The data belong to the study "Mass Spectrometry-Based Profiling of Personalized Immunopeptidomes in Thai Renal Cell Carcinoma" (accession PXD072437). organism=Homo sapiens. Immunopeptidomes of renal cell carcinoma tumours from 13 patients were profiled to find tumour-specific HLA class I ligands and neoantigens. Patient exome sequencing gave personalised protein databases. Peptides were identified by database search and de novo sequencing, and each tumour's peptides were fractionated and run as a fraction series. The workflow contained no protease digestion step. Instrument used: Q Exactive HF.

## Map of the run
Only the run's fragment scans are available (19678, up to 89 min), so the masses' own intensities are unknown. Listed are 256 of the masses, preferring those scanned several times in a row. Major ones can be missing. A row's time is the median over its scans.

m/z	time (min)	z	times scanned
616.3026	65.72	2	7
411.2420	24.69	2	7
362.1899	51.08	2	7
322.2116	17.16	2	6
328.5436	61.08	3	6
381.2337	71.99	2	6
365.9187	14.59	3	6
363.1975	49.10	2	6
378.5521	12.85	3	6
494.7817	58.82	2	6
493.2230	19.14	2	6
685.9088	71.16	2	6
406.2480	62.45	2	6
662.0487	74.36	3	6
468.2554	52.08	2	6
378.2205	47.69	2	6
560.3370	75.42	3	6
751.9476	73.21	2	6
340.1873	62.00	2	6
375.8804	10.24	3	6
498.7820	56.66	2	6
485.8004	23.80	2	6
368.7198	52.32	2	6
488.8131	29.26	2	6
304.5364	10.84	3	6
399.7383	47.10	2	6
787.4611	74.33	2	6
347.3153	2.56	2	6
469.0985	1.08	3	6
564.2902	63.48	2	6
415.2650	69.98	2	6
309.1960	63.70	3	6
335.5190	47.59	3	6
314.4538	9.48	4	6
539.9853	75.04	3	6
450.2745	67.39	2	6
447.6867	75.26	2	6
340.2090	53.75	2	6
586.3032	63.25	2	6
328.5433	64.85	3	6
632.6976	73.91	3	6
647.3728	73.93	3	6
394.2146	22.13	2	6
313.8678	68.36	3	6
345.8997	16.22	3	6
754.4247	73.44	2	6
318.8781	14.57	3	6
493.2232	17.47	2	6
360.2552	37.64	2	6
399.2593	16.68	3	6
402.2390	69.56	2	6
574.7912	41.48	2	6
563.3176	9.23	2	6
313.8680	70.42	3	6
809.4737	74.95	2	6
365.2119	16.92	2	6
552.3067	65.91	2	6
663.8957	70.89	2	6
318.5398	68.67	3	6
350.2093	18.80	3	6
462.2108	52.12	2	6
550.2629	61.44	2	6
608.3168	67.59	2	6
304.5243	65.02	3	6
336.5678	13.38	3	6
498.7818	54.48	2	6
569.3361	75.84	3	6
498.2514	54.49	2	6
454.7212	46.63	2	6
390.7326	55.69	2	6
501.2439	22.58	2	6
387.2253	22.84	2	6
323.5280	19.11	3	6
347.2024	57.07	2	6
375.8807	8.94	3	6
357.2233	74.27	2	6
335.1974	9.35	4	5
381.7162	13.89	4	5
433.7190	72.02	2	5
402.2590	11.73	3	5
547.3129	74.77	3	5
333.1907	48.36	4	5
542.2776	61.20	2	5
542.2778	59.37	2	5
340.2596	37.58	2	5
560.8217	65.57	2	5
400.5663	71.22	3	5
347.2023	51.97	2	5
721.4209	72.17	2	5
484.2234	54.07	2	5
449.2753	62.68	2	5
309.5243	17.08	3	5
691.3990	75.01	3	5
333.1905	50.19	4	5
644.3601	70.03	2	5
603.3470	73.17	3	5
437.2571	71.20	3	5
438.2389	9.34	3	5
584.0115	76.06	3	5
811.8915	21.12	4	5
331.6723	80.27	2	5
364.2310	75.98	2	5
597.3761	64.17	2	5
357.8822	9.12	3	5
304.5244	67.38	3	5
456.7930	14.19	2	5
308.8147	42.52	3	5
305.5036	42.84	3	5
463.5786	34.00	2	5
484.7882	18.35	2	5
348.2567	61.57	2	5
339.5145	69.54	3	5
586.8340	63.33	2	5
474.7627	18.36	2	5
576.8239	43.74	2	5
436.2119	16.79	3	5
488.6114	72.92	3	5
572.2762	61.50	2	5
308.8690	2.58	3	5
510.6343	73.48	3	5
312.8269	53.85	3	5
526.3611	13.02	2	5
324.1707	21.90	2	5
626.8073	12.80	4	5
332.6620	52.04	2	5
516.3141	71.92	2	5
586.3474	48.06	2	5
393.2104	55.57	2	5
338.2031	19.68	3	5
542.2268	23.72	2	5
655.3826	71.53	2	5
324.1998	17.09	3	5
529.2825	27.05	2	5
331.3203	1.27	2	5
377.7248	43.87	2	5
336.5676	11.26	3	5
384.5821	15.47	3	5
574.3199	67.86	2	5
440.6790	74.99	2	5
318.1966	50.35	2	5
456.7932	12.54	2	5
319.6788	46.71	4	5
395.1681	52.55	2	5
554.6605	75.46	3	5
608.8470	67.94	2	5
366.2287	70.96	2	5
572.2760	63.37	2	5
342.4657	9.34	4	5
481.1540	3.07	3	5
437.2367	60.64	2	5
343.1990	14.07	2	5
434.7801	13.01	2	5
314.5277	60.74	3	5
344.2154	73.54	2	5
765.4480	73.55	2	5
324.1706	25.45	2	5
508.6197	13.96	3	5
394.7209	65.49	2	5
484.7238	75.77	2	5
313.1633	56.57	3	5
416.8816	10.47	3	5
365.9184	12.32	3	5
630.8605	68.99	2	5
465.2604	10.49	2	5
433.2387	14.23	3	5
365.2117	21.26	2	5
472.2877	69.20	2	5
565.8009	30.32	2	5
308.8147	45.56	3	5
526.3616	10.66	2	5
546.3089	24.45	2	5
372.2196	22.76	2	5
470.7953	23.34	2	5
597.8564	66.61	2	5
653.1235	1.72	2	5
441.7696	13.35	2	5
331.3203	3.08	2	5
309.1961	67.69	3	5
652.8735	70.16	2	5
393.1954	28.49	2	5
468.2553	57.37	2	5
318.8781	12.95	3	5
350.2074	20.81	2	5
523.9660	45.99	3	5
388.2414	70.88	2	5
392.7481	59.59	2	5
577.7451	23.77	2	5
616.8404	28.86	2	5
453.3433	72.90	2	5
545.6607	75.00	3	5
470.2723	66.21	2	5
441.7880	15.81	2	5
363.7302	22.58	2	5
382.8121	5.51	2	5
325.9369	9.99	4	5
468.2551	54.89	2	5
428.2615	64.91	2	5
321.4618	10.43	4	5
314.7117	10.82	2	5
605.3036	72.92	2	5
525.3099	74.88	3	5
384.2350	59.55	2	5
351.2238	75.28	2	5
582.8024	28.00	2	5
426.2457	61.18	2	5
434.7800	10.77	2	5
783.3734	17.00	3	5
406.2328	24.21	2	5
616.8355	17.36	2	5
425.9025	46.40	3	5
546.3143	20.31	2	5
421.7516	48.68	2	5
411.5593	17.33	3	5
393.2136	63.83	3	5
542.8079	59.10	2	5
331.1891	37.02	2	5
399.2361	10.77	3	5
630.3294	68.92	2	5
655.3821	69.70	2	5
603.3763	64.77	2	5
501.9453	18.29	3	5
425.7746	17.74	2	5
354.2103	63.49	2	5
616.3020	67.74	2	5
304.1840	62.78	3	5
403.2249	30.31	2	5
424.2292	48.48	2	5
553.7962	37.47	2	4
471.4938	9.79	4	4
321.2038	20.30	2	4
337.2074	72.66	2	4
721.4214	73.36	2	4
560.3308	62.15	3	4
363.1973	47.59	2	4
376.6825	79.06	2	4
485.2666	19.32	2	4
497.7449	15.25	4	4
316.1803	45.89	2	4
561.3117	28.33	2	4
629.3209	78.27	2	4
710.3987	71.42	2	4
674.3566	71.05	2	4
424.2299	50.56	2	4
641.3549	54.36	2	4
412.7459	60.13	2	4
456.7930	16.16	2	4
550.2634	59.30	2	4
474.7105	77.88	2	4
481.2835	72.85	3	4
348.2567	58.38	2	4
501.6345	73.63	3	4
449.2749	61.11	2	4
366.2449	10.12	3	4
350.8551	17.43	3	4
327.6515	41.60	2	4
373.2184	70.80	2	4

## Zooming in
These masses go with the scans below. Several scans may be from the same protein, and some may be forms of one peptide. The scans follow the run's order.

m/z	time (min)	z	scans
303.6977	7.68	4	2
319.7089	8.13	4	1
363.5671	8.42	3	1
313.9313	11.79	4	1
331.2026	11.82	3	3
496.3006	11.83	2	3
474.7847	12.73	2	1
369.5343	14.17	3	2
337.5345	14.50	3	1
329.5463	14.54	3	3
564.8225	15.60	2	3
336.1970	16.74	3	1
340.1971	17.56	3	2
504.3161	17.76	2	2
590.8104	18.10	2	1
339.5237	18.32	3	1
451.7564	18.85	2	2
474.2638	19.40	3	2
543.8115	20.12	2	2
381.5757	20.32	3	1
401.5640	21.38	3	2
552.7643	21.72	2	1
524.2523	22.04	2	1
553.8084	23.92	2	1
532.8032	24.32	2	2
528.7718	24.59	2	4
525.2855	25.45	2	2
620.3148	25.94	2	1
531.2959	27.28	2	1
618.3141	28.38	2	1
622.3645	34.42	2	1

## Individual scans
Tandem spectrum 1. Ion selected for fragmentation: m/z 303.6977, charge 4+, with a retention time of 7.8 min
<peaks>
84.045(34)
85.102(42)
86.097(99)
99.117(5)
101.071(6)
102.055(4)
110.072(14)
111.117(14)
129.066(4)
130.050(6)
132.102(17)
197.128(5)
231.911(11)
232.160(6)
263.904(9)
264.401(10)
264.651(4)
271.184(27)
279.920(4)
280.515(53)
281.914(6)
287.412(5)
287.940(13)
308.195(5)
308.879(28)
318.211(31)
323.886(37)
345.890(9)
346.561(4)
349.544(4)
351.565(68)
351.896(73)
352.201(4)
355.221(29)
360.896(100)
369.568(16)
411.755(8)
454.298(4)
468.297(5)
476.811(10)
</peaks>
What each peak is: y1 at 132.102; b6 3+ at 280.515; b7 2+ at 476.811; b7 3+ at 318.211; b8 3+ at 360.896; b6-NH3 2+ at 411.755; b7-NH3 2+ at 468.297; imm E-H2O at 84.045; imm L/I at 86.097; imm Q at 101.071; imm E at 102.055
ID: RRKLRELQL
Confidence in the match: 30%
Could also be: RRKIRELQL 30%

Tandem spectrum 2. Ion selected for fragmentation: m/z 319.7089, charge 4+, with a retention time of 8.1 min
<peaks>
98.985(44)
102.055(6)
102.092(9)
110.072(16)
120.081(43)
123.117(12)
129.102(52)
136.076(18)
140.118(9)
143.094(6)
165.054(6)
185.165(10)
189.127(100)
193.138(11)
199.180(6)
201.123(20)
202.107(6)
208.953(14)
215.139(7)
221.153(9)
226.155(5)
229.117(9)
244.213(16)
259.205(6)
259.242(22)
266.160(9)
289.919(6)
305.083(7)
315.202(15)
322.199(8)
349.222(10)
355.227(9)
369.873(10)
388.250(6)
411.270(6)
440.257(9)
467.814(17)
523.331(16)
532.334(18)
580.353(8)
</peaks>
What each peak is: y3 at 315.202; y5 at 580.353; y7 2+ at 411.270; y8 2+ at 467.814; y9 2+ at 532.334; y9 3+ at 355.227; y10 3+ at 388.250; y2-NH3 at 201.123; y9-H2O 2+ at 523.331; a2 at 185.165; imm E at 102.055; imm H at 110.072
ID: LVELLKHKPKA
Confidence in the match: 99%

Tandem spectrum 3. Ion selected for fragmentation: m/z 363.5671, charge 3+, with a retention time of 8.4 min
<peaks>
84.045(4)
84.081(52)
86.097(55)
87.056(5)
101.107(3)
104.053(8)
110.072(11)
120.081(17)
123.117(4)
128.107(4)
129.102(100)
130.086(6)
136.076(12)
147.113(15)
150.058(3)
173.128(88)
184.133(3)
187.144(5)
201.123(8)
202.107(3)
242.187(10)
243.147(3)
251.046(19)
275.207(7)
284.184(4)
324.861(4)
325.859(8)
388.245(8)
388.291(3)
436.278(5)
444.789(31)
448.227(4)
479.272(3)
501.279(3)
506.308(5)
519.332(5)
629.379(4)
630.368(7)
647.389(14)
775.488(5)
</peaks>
What each peak is: y1 at 147.113; y2 at 275.207; y3 at 388.291; y4 at 519.332; y5 at 647.389; y6 at 775.488; y6 2+ at 388.245; y7 2+ at 444.789; b2 at 201.123; y1-H2O at 129.102; y1-NH3 at 130.086; y5-NH3 at 630.368; y7-NH3 2+ at 436.278; a2 at 173.128; internal LK at 242.187; imm Q-NH3 at 84.045; imm K-NH3 at 84.081; imm L/I at 86.097; imm K at 101.107; imm M at 104.053
ID: SILKQMIKK
Confidence in the match: 99%

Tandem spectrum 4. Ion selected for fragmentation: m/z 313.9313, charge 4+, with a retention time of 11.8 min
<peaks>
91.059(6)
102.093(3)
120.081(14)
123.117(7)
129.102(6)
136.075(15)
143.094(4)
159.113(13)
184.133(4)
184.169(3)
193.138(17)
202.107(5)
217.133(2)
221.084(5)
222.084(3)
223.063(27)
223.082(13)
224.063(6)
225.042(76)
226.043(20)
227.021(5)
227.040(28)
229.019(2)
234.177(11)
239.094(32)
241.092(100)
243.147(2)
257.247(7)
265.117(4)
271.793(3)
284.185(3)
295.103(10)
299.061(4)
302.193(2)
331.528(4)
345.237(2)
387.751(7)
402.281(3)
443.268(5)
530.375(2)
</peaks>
What each peak is: y3 at 402.281; y4 at 530.375; y6 2+ at 387.751; y1-H2O at 129.102; y7-H2O 2+ at 443.268; a2 at 159.113; imm F at 120.081; imm Y at 136.075
ID: SVYEPFKVRK
Confidence in the match: 90%

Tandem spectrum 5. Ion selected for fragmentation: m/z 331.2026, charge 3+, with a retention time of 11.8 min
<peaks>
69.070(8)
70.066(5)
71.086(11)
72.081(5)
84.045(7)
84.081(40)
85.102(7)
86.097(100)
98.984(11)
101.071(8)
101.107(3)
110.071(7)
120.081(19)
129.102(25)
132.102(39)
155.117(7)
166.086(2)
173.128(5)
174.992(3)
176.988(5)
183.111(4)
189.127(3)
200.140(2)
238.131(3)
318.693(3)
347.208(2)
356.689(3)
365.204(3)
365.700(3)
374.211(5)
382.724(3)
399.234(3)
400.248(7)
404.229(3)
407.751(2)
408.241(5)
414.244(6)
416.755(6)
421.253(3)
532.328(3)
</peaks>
What each peak is: y1 at 132.102; b2 at 200.140; b3 at 347.208; b4 at 404.229; b5 at 532.328; b7 2+ at 374.211; b2-NH3 at 183.111; b7-H2O 2+ at 365.204; b7-NH3 2+ at 365.700; a1 at 101.107; imm Q-NH3 at 84.045; imm K-NH3 at 84.081; imm L/I at 86.097; imm Q at 101.071; imm F at 120.081
ID: KAFGKQSIL
Confidence in the match: 99%

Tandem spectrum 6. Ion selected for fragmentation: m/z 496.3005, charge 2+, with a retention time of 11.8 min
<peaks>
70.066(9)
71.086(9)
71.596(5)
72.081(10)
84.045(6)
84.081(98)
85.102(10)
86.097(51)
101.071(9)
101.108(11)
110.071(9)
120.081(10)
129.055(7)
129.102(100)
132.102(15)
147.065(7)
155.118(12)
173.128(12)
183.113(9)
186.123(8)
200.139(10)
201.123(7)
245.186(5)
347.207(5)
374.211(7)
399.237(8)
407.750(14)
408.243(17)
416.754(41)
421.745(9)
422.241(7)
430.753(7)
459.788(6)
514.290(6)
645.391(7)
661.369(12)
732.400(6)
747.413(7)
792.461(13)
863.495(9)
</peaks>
The same neutral mass as scan 5, at another charge and at about the same time. Recurring here: that scan's b2, b3, b7 2+ and y1.
What each peak is: y1 at 132.102; y2 at 245.186; y6 at 645.391; y7 at 792.461; y8 at 863.495; b2 at 200.139; b3 at 347.207; b7 at 747.413; b7 2+ at 374.211; b8 2+ at 430.753; b2-NH3 at 183.113; b8-H2O 2+ at 421.745; b8-NH3 2+ at 422.241; a1 at 101.108; imm Q-NH3 at 84.045; imm K-NH3 at 84.081; imm L/I at 86.097; imm Q at 101.071; imm F at 120.081
ID: KAFGKQSIL
Confidence in the match: 98%

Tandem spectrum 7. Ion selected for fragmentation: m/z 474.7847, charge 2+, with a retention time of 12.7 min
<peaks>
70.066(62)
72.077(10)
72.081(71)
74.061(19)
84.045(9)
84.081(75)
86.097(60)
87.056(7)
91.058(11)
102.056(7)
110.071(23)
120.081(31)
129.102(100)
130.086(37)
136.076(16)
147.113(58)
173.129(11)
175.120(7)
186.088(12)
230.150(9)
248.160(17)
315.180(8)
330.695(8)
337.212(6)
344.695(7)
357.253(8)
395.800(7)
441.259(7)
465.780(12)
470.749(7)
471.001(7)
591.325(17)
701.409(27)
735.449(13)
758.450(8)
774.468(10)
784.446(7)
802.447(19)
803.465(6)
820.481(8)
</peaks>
What each peak is: y1 at 147.113; y2 at 248.160; y6 at 735.449; b5 at 441.259; b7 at 701.409; y1-H2O at 129.102; y1-NH3 at 130.086; y2-H2O at 230.150; b8-H2O at 784.446; a2 at 87.056; prec-H2O 2+ at 465.780; imm V at 72.081; imm T at 74.061; imm K-NH3 at 84.081; imm L/I at 86.097; imm F at 120.081
ID: GGVARLFTK
Confidence in the match: 85%

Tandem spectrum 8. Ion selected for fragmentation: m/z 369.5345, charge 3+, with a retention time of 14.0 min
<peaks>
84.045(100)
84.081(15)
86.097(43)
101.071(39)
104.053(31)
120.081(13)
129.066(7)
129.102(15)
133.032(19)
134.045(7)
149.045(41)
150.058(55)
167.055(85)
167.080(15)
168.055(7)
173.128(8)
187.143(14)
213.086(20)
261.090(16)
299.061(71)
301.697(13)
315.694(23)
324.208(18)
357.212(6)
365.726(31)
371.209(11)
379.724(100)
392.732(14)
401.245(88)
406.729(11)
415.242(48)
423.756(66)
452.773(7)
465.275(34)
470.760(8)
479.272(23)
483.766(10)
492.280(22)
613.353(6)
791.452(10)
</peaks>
What each peak is: y1 at 150.058; b5 2+ at 315.694; b6 2+ at 379.724; b7 2+ at 415.242; b8 2+ at 479.272; y2-NH3 at 261.090; b5-NH3 at 613.353; b6-NH3 2+ at 371.209; b7-NH3 2+ at 406.729; b8-NH3 2+ at 470.760; imm Q-NH3 at 84.045; imm L/I at 86.097; imm Q at 101.071; imm M at 104.053; imm F at 120.081
ID: RRFGIQAQM
Confidence in the match: 98%

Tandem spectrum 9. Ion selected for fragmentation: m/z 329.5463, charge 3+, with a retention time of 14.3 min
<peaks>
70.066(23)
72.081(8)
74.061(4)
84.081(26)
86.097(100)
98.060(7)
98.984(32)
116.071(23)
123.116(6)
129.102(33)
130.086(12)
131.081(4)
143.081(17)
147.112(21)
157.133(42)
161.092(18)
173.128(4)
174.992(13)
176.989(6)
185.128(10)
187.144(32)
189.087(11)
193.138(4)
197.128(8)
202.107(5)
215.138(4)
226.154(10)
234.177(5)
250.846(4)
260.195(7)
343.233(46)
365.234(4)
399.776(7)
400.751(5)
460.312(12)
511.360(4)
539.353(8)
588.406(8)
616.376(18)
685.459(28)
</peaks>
What each peak is: y1 at 147.112; y1 2+ at 74.061; y2 at 260.195; y3 2+ at 187.144; y4 at 460.312; y5 at 588.406; y6 at 685.459; y6 2+ at 343.233; y7 2+ at 399.776; b2 at 189.087; y1-H2O at 129.102; y1-NH3 at 130.086; a2 at 161.092; internal TL-H2O at 197.128; internal TL at 215.138; internal PK at 226.154; internal PKSLL at 539.353; imm P at 70.066; imm K-NH3 at 84.081; imm L/I at 86.097
ID: STLPKSLLK
Confidence in the match: 99%

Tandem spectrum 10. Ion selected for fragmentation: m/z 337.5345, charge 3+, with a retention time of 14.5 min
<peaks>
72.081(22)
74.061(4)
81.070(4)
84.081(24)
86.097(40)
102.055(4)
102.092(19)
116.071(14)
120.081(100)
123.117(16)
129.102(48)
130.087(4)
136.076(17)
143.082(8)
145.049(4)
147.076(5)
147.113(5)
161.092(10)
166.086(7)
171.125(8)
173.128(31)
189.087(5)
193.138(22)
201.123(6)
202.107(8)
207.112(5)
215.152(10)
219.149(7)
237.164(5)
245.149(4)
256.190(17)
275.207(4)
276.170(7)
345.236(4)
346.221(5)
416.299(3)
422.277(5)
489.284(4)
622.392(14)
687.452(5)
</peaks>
What each peak is: y1 at 147.113; y1 2+ at 74.061; y2 at 275.207; y3 at 422.277; y5 at 622.392; b2 at 189.087; y1-H2O at 129.102; y1-NH3 at 130.087; a2 at 161.092; imm K-NH3 at 84.081; imm L/I at 86.097; imm F at 120.081
ID: STSISIFKK
Confidence in the match: 98%

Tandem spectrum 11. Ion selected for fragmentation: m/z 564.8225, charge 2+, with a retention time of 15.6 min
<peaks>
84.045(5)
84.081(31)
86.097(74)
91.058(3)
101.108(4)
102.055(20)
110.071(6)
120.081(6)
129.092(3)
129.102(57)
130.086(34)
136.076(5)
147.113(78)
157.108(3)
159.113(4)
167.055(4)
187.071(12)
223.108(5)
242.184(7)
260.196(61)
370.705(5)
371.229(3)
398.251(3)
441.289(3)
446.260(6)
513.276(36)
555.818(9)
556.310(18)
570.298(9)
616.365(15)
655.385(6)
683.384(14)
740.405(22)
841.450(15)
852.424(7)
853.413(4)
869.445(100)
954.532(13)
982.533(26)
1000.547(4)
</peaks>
What each peak is: y1 at 147.113; y2 at 260.196; y4 at 446.260; y6 at 616.365; b3 at 398.251; b4 at 513.276; b5 at 570.298; b6 at 683.384; b7 at 740.405; b7 2+ at 370.705; b8 at 869.445; b9 at 982.533; y1-H2O at 129.102; y1-NH3 at 130.086; y2-H2O at 242.184; y3-H2O at 371.229; y9-H2O at 954.532; b8-NH3 at 852.424; a6 at 655.385; a8 at 841.450; prec-H2O 2+ at 555.818; prec-NH3 2+ at 556.310; internal GE at 187.071; imm E-H2O at 84.045; imm K-NH3 at 84.081; imm L/I at 86.097; imm K at 101.108; imm E at 102.055
ID: RIQDGLGELK
Confidence in the match: 99%

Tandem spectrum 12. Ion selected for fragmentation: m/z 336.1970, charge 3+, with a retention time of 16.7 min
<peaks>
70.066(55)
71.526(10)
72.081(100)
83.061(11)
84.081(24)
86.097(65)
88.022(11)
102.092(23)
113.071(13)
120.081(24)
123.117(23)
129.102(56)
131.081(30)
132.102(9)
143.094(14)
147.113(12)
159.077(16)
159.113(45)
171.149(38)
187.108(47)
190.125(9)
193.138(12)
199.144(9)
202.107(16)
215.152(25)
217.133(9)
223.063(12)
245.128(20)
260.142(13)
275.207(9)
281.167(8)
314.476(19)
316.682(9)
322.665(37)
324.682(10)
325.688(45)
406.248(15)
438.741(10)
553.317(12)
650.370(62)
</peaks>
What each peak is: y1 at 147.113; y2 at 275.207; y3 at 406.248; y4 at 553.317; y5 at 650.370; y5 2+ at 325.688; b2 at 159.077; y1-H2O at 129.102; a2 at 131.081; imm P at 70.066; imm V at 72.081; imm K-NH3 at 84.081; imm F at 120.081
ID: ASVVPFMKK
Confidence in the match: 99%

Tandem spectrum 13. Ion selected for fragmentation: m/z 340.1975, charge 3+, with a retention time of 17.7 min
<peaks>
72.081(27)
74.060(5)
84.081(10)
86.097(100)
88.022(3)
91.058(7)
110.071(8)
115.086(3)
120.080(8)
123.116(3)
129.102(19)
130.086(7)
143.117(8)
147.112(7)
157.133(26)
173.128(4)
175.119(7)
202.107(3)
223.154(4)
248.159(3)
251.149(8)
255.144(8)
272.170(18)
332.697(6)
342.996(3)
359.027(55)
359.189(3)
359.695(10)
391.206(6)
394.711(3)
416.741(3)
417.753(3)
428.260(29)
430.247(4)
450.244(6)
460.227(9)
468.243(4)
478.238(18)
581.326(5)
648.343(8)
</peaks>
What each peak is: y1 at 175.119; y2 at 272.170; y4 at 428.260; b3 at 391.206; b4 at 478.238; b6 at 648.343; y2-NH3 at 255.144; b4-H2O at 460.227; a4 at 450.244; imm V at 72.081; imm L/I at 86.097; imm F at 120.080
ID: RSFSLGVPR
Confidence in the match: 99%

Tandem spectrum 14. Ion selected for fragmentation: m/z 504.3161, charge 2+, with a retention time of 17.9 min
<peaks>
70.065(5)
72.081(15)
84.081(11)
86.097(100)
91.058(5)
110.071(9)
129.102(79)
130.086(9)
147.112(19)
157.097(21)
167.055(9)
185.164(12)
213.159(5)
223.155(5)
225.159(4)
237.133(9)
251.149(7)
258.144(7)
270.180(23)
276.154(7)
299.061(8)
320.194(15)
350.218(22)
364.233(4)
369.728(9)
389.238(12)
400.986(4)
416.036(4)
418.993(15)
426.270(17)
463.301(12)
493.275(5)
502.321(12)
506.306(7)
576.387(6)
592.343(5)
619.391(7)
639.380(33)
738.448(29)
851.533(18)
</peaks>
What each peak is: y1 at 147.112; y2 at 276.154; y3 at 389.238; y4 at 502.321; y5 at 639.380; y5 2+ at 320.194; y6 at 738.448; y6 2+ at 369.728; y7 at 851.533; y7 2+ at 426.270; b2 at 157.097; b3 at 270.180; b5 at 506.306; b6 at 619.391; y1-NH3 at 130.086; y2-H2O at 258.144; a2 at 129.102; internal VI-CO at 185.164; internal VI at 213.159; internal HI-CO at 223.155; internal VH at 237.133; internal HI at 251.149; internal IVH at 350.218; internal HII at 364.233; internal IVHI at 463.301; internal HIIE at 493.275; imm V at 72.081; imm K-NH3 at 84.081; imm L/I at 86.097; imm H at 110.071
ID: GVIVHIIEK
Confidence in the match: 99%

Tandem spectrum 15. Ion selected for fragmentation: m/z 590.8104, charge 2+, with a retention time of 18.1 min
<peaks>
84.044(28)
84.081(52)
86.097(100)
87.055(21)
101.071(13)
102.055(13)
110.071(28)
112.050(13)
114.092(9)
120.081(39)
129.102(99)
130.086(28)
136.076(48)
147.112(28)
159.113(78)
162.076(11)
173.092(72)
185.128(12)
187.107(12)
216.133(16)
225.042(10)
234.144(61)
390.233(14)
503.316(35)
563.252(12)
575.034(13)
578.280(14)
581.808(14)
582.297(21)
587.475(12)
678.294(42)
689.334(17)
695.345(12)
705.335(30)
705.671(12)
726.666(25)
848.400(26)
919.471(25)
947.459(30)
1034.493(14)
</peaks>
What each peak is: y1 at 147.112; y2 at 234.144; y4 at 390.233; y5 at 503.316; b5 at 678.294; b7 at 848.400; b8 at 947.459; b9 at 1034.493; y1-H2O at 129.102; y1-NH3 at 130.086; y2-H2O at 216.133; a8 at 919.471; prec-H2O 2+ at 581.808; prec-NH3 2+ at 582.297; internal VS-CO at 159.113; internal VS at 187.107; imm Q-NH3 at 84.044; imm K-NH3 at 84.081; imm L/I at 86.097; imm Q at 101.071; imm F at 120.081
ID: RMFQDIGVSK
Confidence in the match: 99%

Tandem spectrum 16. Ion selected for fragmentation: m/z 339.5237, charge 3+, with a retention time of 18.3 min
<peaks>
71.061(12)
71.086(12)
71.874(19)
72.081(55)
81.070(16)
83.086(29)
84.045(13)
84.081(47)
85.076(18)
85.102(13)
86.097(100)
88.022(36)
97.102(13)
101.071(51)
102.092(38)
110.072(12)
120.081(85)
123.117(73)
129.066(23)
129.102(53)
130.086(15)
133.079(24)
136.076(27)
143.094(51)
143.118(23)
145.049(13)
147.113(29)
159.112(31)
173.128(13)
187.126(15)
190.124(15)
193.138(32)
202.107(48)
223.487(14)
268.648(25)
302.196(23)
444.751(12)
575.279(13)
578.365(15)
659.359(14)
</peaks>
What each peak is: y1 at 147.113; y5 at 578.365; y7 2+ at 444.751; b2 at 129.066; y1-H2O at 129.102; y1-NH3 at 130.086; a2 at 101.071; imm V at 72.081; imm K-NH3 at 84.081; imm F at 120.081; imm Y at 136.076
ID: GAFYKGFVK
Confidence in the match: 90%

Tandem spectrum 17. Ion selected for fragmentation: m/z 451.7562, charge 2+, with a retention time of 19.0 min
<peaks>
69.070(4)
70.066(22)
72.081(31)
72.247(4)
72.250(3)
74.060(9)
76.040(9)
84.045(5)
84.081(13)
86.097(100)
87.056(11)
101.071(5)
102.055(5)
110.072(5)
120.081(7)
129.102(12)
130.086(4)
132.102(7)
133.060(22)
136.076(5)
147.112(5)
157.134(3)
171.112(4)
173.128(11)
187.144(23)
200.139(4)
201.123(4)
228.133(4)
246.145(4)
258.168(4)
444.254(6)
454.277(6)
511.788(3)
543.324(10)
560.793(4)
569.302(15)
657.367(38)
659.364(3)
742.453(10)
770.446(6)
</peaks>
What each peak is: y1 at 76.040; y2 at 133.060; y3 at 246.145; y7 at 659.364; b4 at 444.254; b5 at 543.324; b6 at 657.367; b7 at 770.446; y3-H2O at 228.133; a7 at 742.453; internal LG at 171.112; internal SL-CO at 173.128; internal SL at 201.123; imm V at 72.081; imm L/I at 86.097; imm N at 87.056
ID: SRSLVNLGG
Confidence in the match: 99%

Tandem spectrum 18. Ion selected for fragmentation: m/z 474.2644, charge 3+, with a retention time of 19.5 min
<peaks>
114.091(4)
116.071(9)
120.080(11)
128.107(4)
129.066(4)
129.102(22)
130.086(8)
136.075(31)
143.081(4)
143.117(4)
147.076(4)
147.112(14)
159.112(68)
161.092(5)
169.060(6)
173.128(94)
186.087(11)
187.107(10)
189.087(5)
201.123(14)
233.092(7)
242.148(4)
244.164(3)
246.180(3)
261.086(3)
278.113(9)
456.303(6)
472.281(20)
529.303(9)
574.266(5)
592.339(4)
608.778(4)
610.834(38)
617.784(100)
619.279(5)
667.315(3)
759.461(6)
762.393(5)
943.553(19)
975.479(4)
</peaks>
What each peak is: y1 at 147.112; y2 at 246.180; y8 at 943.553; y8 2+ at 472.281; y9 2+ at 529.303; y10 2+ at 610.834; b2 at 201.123; y1-H2O at 129.102; y1-NH3 at 130.086; a2 at 173.128; internal YN at 278.113; imm Y at 136.075
ID: SIYNPERTITVK
Confidence in the match: 90%

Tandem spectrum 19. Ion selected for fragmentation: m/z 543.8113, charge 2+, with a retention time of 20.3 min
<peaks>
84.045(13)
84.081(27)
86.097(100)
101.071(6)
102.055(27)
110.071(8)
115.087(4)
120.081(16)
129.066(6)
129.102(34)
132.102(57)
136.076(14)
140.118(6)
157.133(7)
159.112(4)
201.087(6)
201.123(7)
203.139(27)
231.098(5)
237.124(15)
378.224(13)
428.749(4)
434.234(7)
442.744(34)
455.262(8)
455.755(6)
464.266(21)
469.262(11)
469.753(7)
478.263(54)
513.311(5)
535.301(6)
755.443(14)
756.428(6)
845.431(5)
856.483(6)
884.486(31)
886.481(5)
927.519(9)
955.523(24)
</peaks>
What each peak is: y1 at 132.102; y2 at 203.139; y7 at 845.431; b4 at 513.311; b6 at 755.443; b6 2+ at 378.224; b7 at 884.486; b7 2+ at 442.744; b8 at 955.523; b8 2+ at 478.263; b7-NH3 2+ at 434.234; b8-H2O 2+ at 469.262; b8-NH3 2+ at 469.753; a7 at 856.483; a8 at 927.519; prec-NH3 2+ at 535.301; internal EA at 201.087; imm E-H2O at 84.045; imm K-NH3 at 84.081; imm L/I at 86.097; imm E at 102.055
ID: KIRDIEEAI
Confidence in the match: 95%

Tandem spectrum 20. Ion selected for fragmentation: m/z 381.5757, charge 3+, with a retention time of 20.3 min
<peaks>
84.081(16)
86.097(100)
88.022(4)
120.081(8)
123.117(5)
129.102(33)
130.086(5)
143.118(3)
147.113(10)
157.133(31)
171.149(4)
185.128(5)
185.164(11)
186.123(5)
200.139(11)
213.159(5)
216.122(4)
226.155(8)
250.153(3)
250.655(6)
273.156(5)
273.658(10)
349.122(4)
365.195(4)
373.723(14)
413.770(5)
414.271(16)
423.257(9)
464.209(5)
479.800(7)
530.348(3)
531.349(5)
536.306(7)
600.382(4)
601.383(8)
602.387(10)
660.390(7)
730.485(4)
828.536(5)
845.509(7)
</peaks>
What each peak is: y1 at 147.113; y5 at 531.349; y6 at 660.390; y8 at 845.509; y8 2+ at 423.257; y9 2+ at 479.800; b2 at 185.128; y1-H2O at 129.102; y1-NH3 at 130.086; a2 at 157.133; internal GK at 186.123; imm K-NH3 at 84.081; imm L/I at 86.097
ID: AIIGKEGLTIK
Confidence in the match: 99%

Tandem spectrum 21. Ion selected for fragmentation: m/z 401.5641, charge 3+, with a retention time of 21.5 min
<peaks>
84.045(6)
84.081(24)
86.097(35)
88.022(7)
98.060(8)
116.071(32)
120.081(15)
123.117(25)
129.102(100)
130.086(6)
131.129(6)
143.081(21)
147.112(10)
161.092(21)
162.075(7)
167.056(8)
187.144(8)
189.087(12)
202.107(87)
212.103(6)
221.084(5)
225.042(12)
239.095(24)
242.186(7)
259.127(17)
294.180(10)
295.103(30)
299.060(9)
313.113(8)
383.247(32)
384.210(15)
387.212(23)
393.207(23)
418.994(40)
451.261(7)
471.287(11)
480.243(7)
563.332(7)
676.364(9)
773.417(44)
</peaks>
What each peak is: y1 at 147.112; y2 at 294.180; y6 at 676.364; y7 at 773.417; y7 2+ at 387.212; y8 2+ at 451.261; b2 at 189.087; y1-H2O at 129.102; y1-NH3 at 130.086; a2 at 161.092; internal PPDAV at 480.243; imm K-NH3 at 84.081; imm L/I at 86.097; imm F at 120.081
ID: STLKPPDAVFK
Confidence in the match: 99%

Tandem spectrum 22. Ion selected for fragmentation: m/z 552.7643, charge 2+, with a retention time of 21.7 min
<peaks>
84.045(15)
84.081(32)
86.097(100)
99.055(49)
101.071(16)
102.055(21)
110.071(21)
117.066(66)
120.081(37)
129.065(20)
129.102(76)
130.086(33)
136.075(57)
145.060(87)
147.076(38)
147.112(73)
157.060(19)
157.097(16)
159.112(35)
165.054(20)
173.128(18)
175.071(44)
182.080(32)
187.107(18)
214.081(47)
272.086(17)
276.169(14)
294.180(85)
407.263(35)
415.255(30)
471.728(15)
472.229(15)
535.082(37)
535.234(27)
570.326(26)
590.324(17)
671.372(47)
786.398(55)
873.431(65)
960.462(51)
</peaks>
What each peak is: y1 at 147.112; y2 at 294.180; y3 at 407.263; y4 at 570.326; y5 at 671.372; y6 at 786.398; y7 at 873.431; y8 at 960.462; b2 at 145.060; y1-H2O at 129.102; y1-NH3 at 130.086; y2-H2O at 276.169; y8-H2O 2+ at 471.728; b3-H2O at 214.081; a2 at 117.066; internal SS-CO at 147.076; internal SS-H2O at 157.060; internal SS at 175.071; imm K-NH3 at 84.081; imm L/I at 86.097; imm F at 120.081; imm Y at 136.075; y8-H2O 2+ iso1 at 472.229
ID: GSSSDTYLFK
Confidence in the match: 99%

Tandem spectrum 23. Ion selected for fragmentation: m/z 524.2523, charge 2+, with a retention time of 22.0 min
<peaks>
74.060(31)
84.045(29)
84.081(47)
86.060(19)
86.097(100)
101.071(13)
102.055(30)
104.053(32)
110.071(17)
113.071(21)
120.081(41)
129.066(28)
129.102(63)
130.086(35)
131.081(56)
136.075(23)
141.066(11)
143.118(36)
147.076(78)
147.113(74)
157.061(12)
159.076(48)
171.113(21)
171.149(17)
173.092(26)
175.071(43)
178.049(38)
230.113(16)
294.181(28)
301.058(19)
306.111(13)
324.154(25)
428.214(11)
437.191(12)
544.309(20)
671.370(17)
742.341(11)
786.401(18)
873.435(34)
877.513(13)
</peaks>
Compared with scan 22, this peptide measures about 57.02 Da lighter. Recurring here: that scan's y1, y2, y5, y6 and y7.
What each peak is: y1 at 147.113; y2 at 294.181; y5 at 671.370; y6 at 786.401; y7 at 873.435; b2 at 175.071; y1-H2O at 129.102; y1-NH3 at 130.086; y7-H2O 2+ at 428.214; b2-H2O at 157.061; a2 at 147.076; imm T at 74.060; imm K-NH3 at 84.081; imm L/I at 86.097; imm F at 120.081; imm Y at 136.075
ID: SSSDTYLFK
Confidence in the match: 99%

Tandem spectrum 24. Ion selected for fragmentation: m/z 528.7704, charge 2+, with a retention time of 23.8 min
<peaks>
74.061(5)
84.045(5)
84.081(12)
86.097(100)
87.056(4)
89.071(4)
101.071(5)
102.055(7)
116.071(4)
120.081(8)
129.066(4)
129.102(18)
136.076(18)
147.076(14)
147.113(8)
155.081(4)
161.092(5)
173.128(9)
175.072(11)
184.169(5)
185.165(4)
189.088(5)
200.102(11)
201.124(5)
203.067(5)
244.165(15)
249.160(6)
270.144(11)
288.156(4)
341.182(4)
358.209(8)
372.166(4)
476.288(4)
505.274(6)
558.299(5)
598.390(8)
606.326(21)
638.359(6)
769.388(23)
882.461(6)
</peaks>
What each peak is: y1 at 147.113; y2 at 244.165; y3 at 358.209; y4 at 505.274; y5 at 606.326; y6 at 769.388; y7 at 882.461; b2 at 175.072; b3 at 288.156; y1-H2O at 129.102; y3-NH3 at 341.182; b3-H2O at 270.144; a2 at 147.076; internal SL-CO at 173.128; internal SL at 201.124; imm T at 74.061; imm K-NH3 at 84.081; imm L/I at 86.097; imm N at 87.056; imm F at 120.081; imm Y at 136.076
ID: SSLYTFNPK
Confidence in the match: 99%

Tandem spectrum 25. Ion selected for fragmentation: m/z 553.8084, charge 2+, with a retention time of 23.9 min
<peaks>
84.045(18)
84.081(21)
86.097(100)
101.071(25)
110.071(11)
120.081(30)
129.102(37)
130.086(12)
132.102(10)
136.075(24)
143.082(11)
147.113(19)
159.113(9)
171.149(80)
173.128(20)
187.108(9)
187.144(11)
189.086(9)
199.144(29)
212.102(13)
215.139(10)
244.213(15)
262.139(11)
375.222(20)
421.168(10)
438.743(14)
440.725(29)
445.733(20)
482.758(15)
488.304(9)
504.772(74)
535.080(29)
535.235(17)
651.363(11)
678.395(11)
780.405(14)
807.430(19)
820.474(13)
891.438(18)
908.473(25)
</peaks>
What each peak is: y1 at 147.113; y2 at 262.139; y3 at 375.222; y4 at 488.304; y5 at 651.363; y6 at 780.405; y7 at 908.473; b2 at 199.144; y1-H2O at 129.102; y1-NH3 at 130.086; y7-NH3 at 891.438; y7-H2O 2+ at 445.733; a2 at 171.149; internal QEY at 421.168; imm E-H2O at 84.045; imm K-NH3 at 84.081; imm L/I at 86.097; imm Q at 101.071; imm Y at 136.075
ID: VVQEYILDK
Confidence in the match: 99%

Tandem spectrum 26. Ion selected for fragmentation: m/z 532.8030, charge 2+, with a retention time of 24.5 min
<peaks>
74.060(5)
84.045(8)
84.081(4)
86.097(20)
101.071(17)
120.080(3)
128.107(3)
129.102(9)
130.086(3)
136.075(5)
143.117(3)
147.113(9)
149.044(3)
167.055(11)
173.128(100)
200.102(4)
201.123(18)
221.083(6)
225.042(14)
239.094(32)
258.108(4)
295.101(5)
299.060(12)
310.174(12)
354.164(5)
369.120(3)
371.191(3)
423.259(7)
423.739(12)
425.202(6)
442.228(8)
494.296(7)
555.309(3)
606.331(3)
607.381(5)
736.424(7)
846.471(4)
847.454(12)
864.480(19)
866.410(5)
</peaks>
What each peak is: y1 at 147.113; y2 at 310.174; y3 at 423.259; y4 at 494.296; y5 at 607.381; y6 at 736.424; y7 at 864.480; b2 at 201.123; y1-H2O at 129.102; y1-NH3 at 130.086; y7-H2O at 846.471; y7-NH3 at 847.454; y7-H2O 2+ at 423.739; a1 at 74.060; a2 at 173.128; internal QE at 258.108; internal QEL at 371.191; internal QELA at 442.228; imm E-H2O at 84.045; imm K-NH3 at 84.081; imm L/I at 86.097; imm Q at 101.071; imm Y at 136.075
ID: TVQELAIYK
Confidence in the match: 99%

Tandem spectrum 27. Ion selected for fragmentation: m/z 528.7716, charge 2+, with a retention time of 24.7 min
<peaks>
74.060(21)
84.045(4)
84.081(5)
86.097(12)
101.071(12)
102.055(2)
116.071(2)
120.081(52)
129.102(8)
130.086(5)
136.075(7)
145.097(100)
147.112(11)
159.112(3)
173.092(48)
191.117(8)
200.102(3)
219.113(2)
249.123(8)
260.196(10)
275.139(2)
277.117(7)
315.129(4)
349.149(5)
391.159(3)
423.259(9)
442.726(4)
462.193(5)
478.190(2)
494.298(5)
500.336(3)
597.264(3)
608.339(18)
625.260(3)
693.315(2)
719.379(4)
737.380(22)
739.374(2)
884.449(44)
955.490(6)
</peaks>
What each peak is: y1 at 147.112; y2 at 260.196; y3 at 423.259; y4 at 494.298; y5 at 608.339; y6 at 737.380; y7 at 884.449; y7 2+ at 442.726; y8 at 955.490; b2 at 173.092; y1-H2O at 129.102; y1-NH3 at 130.086; a1 at 74.060; a2 at 145.097; internal AF-CO at 191.117; internal AF at 219.113; internal FE-CO at 249.123; internal FE at 277.117; internal ENA at 315.129; internal NAY at 349.149; internal FEN at 391.159; internal ENAY at 478.190; imm E-H2O at 84.045; imm K-NH3 at 84.081; imm L/I at 86.097; imm E at 102.055; imm F at 120.081; imm Y at 136.075
ID: TAFENAYLK
Confidence in the match: 99%

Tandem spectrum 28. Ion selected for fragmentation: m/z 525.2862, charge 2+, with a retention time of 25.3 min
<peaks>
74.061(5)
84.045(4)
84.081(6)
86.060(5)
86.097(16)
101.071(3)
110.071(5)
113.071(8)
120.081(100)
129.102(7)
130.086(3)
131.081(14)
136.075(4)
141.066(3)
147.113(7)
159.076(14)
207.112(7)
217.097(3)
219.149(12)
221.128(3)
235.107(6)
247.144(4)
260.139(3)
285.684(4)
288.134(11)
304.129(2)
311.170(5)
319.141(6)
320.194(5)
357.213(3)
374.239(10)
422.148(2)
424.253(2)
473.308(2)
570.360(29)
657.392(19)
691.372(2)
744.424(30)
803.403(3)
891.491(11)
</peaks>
What each peak is: y1 at 147.113; y3 at 374.239; y4 at 473.308; y5 at 570.360; y5 2+ at 285.684; y6 at 657.392; y7 at 744.424; y8 at 891.491; b2 at 159.076; y1-H2O at 129.102; y1-NH3 at 130.086; y3-NH3 at 357.213; y6-H2O 2+ at 320.194; b2-H2O at 141.066; b3-H2O at 288.134; a2 at 131.081; internal FS-CO at 207.112; internal FS-H2O at 217.097; internal FS at 235.107; internal PVN at 311.170; internal PVNL at 424.253; imm T at 74.061; imm K-NH3 at 84.081; imm L/I at 86.097; imm F at 120.081
ID: GTFSSPVNLK
Confidence in the match: 99%

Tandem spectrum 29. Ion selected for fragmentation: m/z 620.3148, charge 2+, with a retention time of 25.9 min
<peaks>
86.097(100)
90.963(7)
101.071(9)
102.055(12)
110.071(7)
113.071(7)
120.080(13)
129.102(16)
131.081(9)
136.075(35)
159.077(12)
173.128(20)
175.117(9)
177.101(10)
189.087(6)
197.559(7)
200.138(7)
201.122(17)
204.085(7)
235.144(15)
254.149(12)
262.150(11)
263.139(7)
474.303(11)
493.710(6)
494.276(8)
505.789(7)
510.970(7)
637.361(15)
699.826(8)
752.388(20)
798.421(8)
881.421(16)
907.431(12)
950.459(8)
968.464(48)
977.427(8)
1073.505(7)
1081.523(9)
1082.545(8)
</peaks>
What each peak is: y1 at 175.117; y2 at 262.150; y4 at 474.303; y5 at 637.361; y6 at 752.388; y7 at 881.421; y8 at 968.464; b2 at 159.077; y8-H2O at 950.459; b3-H2O at 254.149; a2 at 131.081; internal SL-CO at 173.128; internal SL at 201.122; imm L/I at 86.097; imm E at 102.055; imm Y at 136.075
ID: ASLSEDYIVSR
Confidence in the match: 99%

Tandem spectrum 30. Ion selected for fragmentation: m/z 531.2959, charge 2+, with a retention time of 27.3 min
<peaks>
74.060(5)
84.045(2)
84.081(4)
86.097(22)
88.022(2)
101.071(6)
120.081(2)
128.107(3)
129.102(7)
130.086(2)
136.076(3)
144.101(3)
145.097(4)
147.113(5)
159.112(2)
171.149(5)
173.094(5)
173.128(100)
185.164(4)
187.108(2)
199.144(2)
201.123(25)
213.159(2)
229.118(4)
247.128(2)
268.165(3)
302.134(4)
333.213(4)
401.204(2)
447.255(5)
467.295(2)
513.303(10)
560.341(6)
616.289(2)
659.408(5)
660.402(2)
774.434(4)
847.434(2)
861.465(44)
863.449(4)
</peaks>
What each peak is: y1 at 147.113; y3 at 333.213; y4 at 447.255; y5 at 560.341; y6 at 659.408; y7 at 774.434; y8 at 861.465; b2 at 201.123; y1-H2O at 129.102; y1-NH3 at 130.086; a1 at 74.060; a2 at 173.128; internal VS-CO at 159.112; internal VL-CO at 185.164; internal VS at 187.108; internal VL at 213.159; internal VSD at 302.134; internal VSDV at 401.204; imm K-NH3 at 84.081; imm L/I at 86.097
ID: TVSDVLNSVK
Confidence in the match: 99%

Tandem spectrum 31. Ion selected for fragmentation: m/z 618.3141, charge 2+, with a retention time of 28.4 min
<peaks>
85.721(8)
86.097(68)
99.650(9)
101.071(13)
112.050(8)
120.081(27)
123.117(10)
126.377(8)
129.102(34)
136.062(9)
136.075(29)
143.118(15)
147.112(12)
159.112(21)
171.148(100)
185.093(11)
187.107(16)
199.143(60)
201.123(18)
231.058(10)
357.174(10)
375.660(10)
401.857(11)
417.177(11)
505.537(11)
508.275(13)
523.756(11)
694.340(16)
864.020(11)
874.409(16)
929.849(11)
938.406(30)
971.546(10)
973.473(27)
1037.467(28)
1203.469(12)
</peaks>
What each peak is: y1 at 147.112; y4 at 508.275; y6 at 694.340; y8 at 938.406; y9 at 1037.467; b2 at 199.143; y1-H2O at 129.102; y8-CH4SO at 874.409; y9-CH4SO at 973.473; a2 at 171.148; imm L/I at 86.097
ID: VVVDEADTM[+15.9949]LK
Confidence in the match: 99%

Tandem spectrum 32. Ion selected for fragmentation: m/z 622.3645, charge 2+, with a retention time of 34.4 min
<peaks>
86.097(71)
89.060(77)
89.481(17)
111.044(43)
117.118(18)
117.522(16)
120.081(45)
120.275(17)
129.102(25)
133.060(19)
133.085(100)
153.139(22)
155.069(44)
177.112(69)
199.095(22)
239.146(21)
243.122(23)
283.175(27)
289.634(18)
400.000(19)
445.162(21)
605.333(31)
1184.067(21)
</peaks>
What each peak is: -
ID: unknown

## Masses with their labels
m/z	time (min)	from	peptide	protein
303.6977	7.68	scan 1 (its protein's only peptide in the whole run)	RRKLRELQL (only a guess)	BEX3 (or a close relative), if the peptide is right (rests on one peptide)
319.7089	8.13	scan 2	LVELLKHKPKA	ALB of Bos taurus, a contaminant
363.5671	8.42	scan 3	SILKQMIKK	ATM
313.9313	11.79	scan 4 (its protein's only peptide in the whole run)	SVYEPFKVRK	ZNF532 (rests on one peptide)
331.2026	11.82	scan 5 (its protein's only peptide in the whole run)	KAFGKQSIL	ZNF181 (or a close relative) (rests on one peptide)
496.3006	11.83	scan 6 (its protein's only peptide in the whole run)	KAFGKQSIL	ZNF181 (or a close relative) (rests on one peptide)
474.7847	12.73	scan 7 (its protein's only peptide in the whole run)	GGVARLFTK	NT5E (rests on one peptide)
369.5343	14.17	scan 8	RRFGIQAQM	PSMB3
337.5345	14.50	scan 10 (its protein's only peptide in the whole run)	STSISIFKK	KREMEN1 (rests on one peptide)
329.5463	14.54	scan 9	STLPKSLLK	CKAP5
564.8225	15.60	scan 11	RIQDGLGELK	CUL1
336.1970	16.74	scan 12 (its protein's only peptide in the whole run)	ASVVPFMKK	SLC39A14 (rests on one peptide)
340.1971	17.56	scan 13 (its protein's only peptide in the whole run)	RSFSLGVPR	MRPL51 (rests on one peptide)
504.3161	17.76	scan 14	GVIVHIIEK	PSMB3
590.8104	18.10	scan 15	RMFQDIGVSK	CUL1
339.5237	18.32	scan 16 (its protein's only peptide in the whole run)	GAFYKGFVK	FXR2 (rests on one peptide)
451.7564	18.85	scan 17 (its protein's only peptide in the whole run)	SRSLVNLGG	KRT1 (or a close relative), a contaminant (rests on one peptide)
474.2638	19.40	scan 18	SIYNPERTITVK	IGF2BP2
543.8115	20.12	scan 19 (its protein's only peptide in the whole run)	KIRDIEEAI	WLS (rests on one peptide)
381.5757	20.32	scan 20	AIIGKEGLTIK	IGF2BP2
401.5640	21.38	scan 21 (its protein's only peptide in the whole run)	STLKPPDAVFK	ADRA1B (rests on one peptide)
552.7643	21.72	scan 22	GSSSDTYLFK	RBM43
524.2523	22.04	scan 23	SSSDTYLFK	RBM43
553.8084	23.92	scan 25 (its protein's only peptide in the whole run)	VVQEYILDK	TRAM2 (rests on one peptide)
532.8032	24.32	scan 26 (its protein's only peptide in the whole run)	TVQELAIYK	UGGT2 (rests on one peptide)
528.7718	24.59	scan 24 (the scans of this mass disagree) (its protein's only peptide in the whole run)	SSLYTFNPK	CALHM6 (rests on one peptide)
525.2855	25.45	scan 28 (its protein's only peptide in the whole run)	GTFSSPVNLK	VIPAS39 (rests on one peptide)
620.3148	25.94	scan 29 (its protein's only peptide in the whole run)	ASLSEDYIVSR	DNAH11 (rests on one peptide)
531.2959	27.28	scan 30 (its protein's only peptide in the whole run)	TVSDVLNSVK	COG2 (rests on one peptide)
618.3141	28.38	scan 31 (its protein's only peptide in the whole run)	VVVDEADTM[+15.9949]LK	DDX59 (rests on one peptide)
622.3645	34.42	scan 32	unassigned	-

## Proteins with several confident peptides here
- Scans 3 and 27: 2 peptides of Serine-protein kinase ATM (ATM, Q13315). These scans cover residues 1118-1126 and 2310-2318 of its 3056 residues.
- Scans 8 and 14: 2 peptides of Proteasome subunit beta type-3 (PSMB3, P49720). These scans cover residues 26-34 and 184-192 of its 205 residues.
- Scans 11 and 15: 2 peptides of Cullin-1 (CUL1, Q13616). These scans cover residues 328-337 and 506-515 of its 776 residues.
- Scans 18 and 20: 2 peptides of Insulin-like growth factor 2 mRNA-binding protein 2 (IGF2BP2, Q9Y6M1). These scans cover residues 207-217 and 317-328 of its 599 residues.
- Scans 22 and 23: 2 peptides of RNA-binding protein 43 (RBM43, Q6ZSC3). These scans cover residues 336-345 of its 357 residues.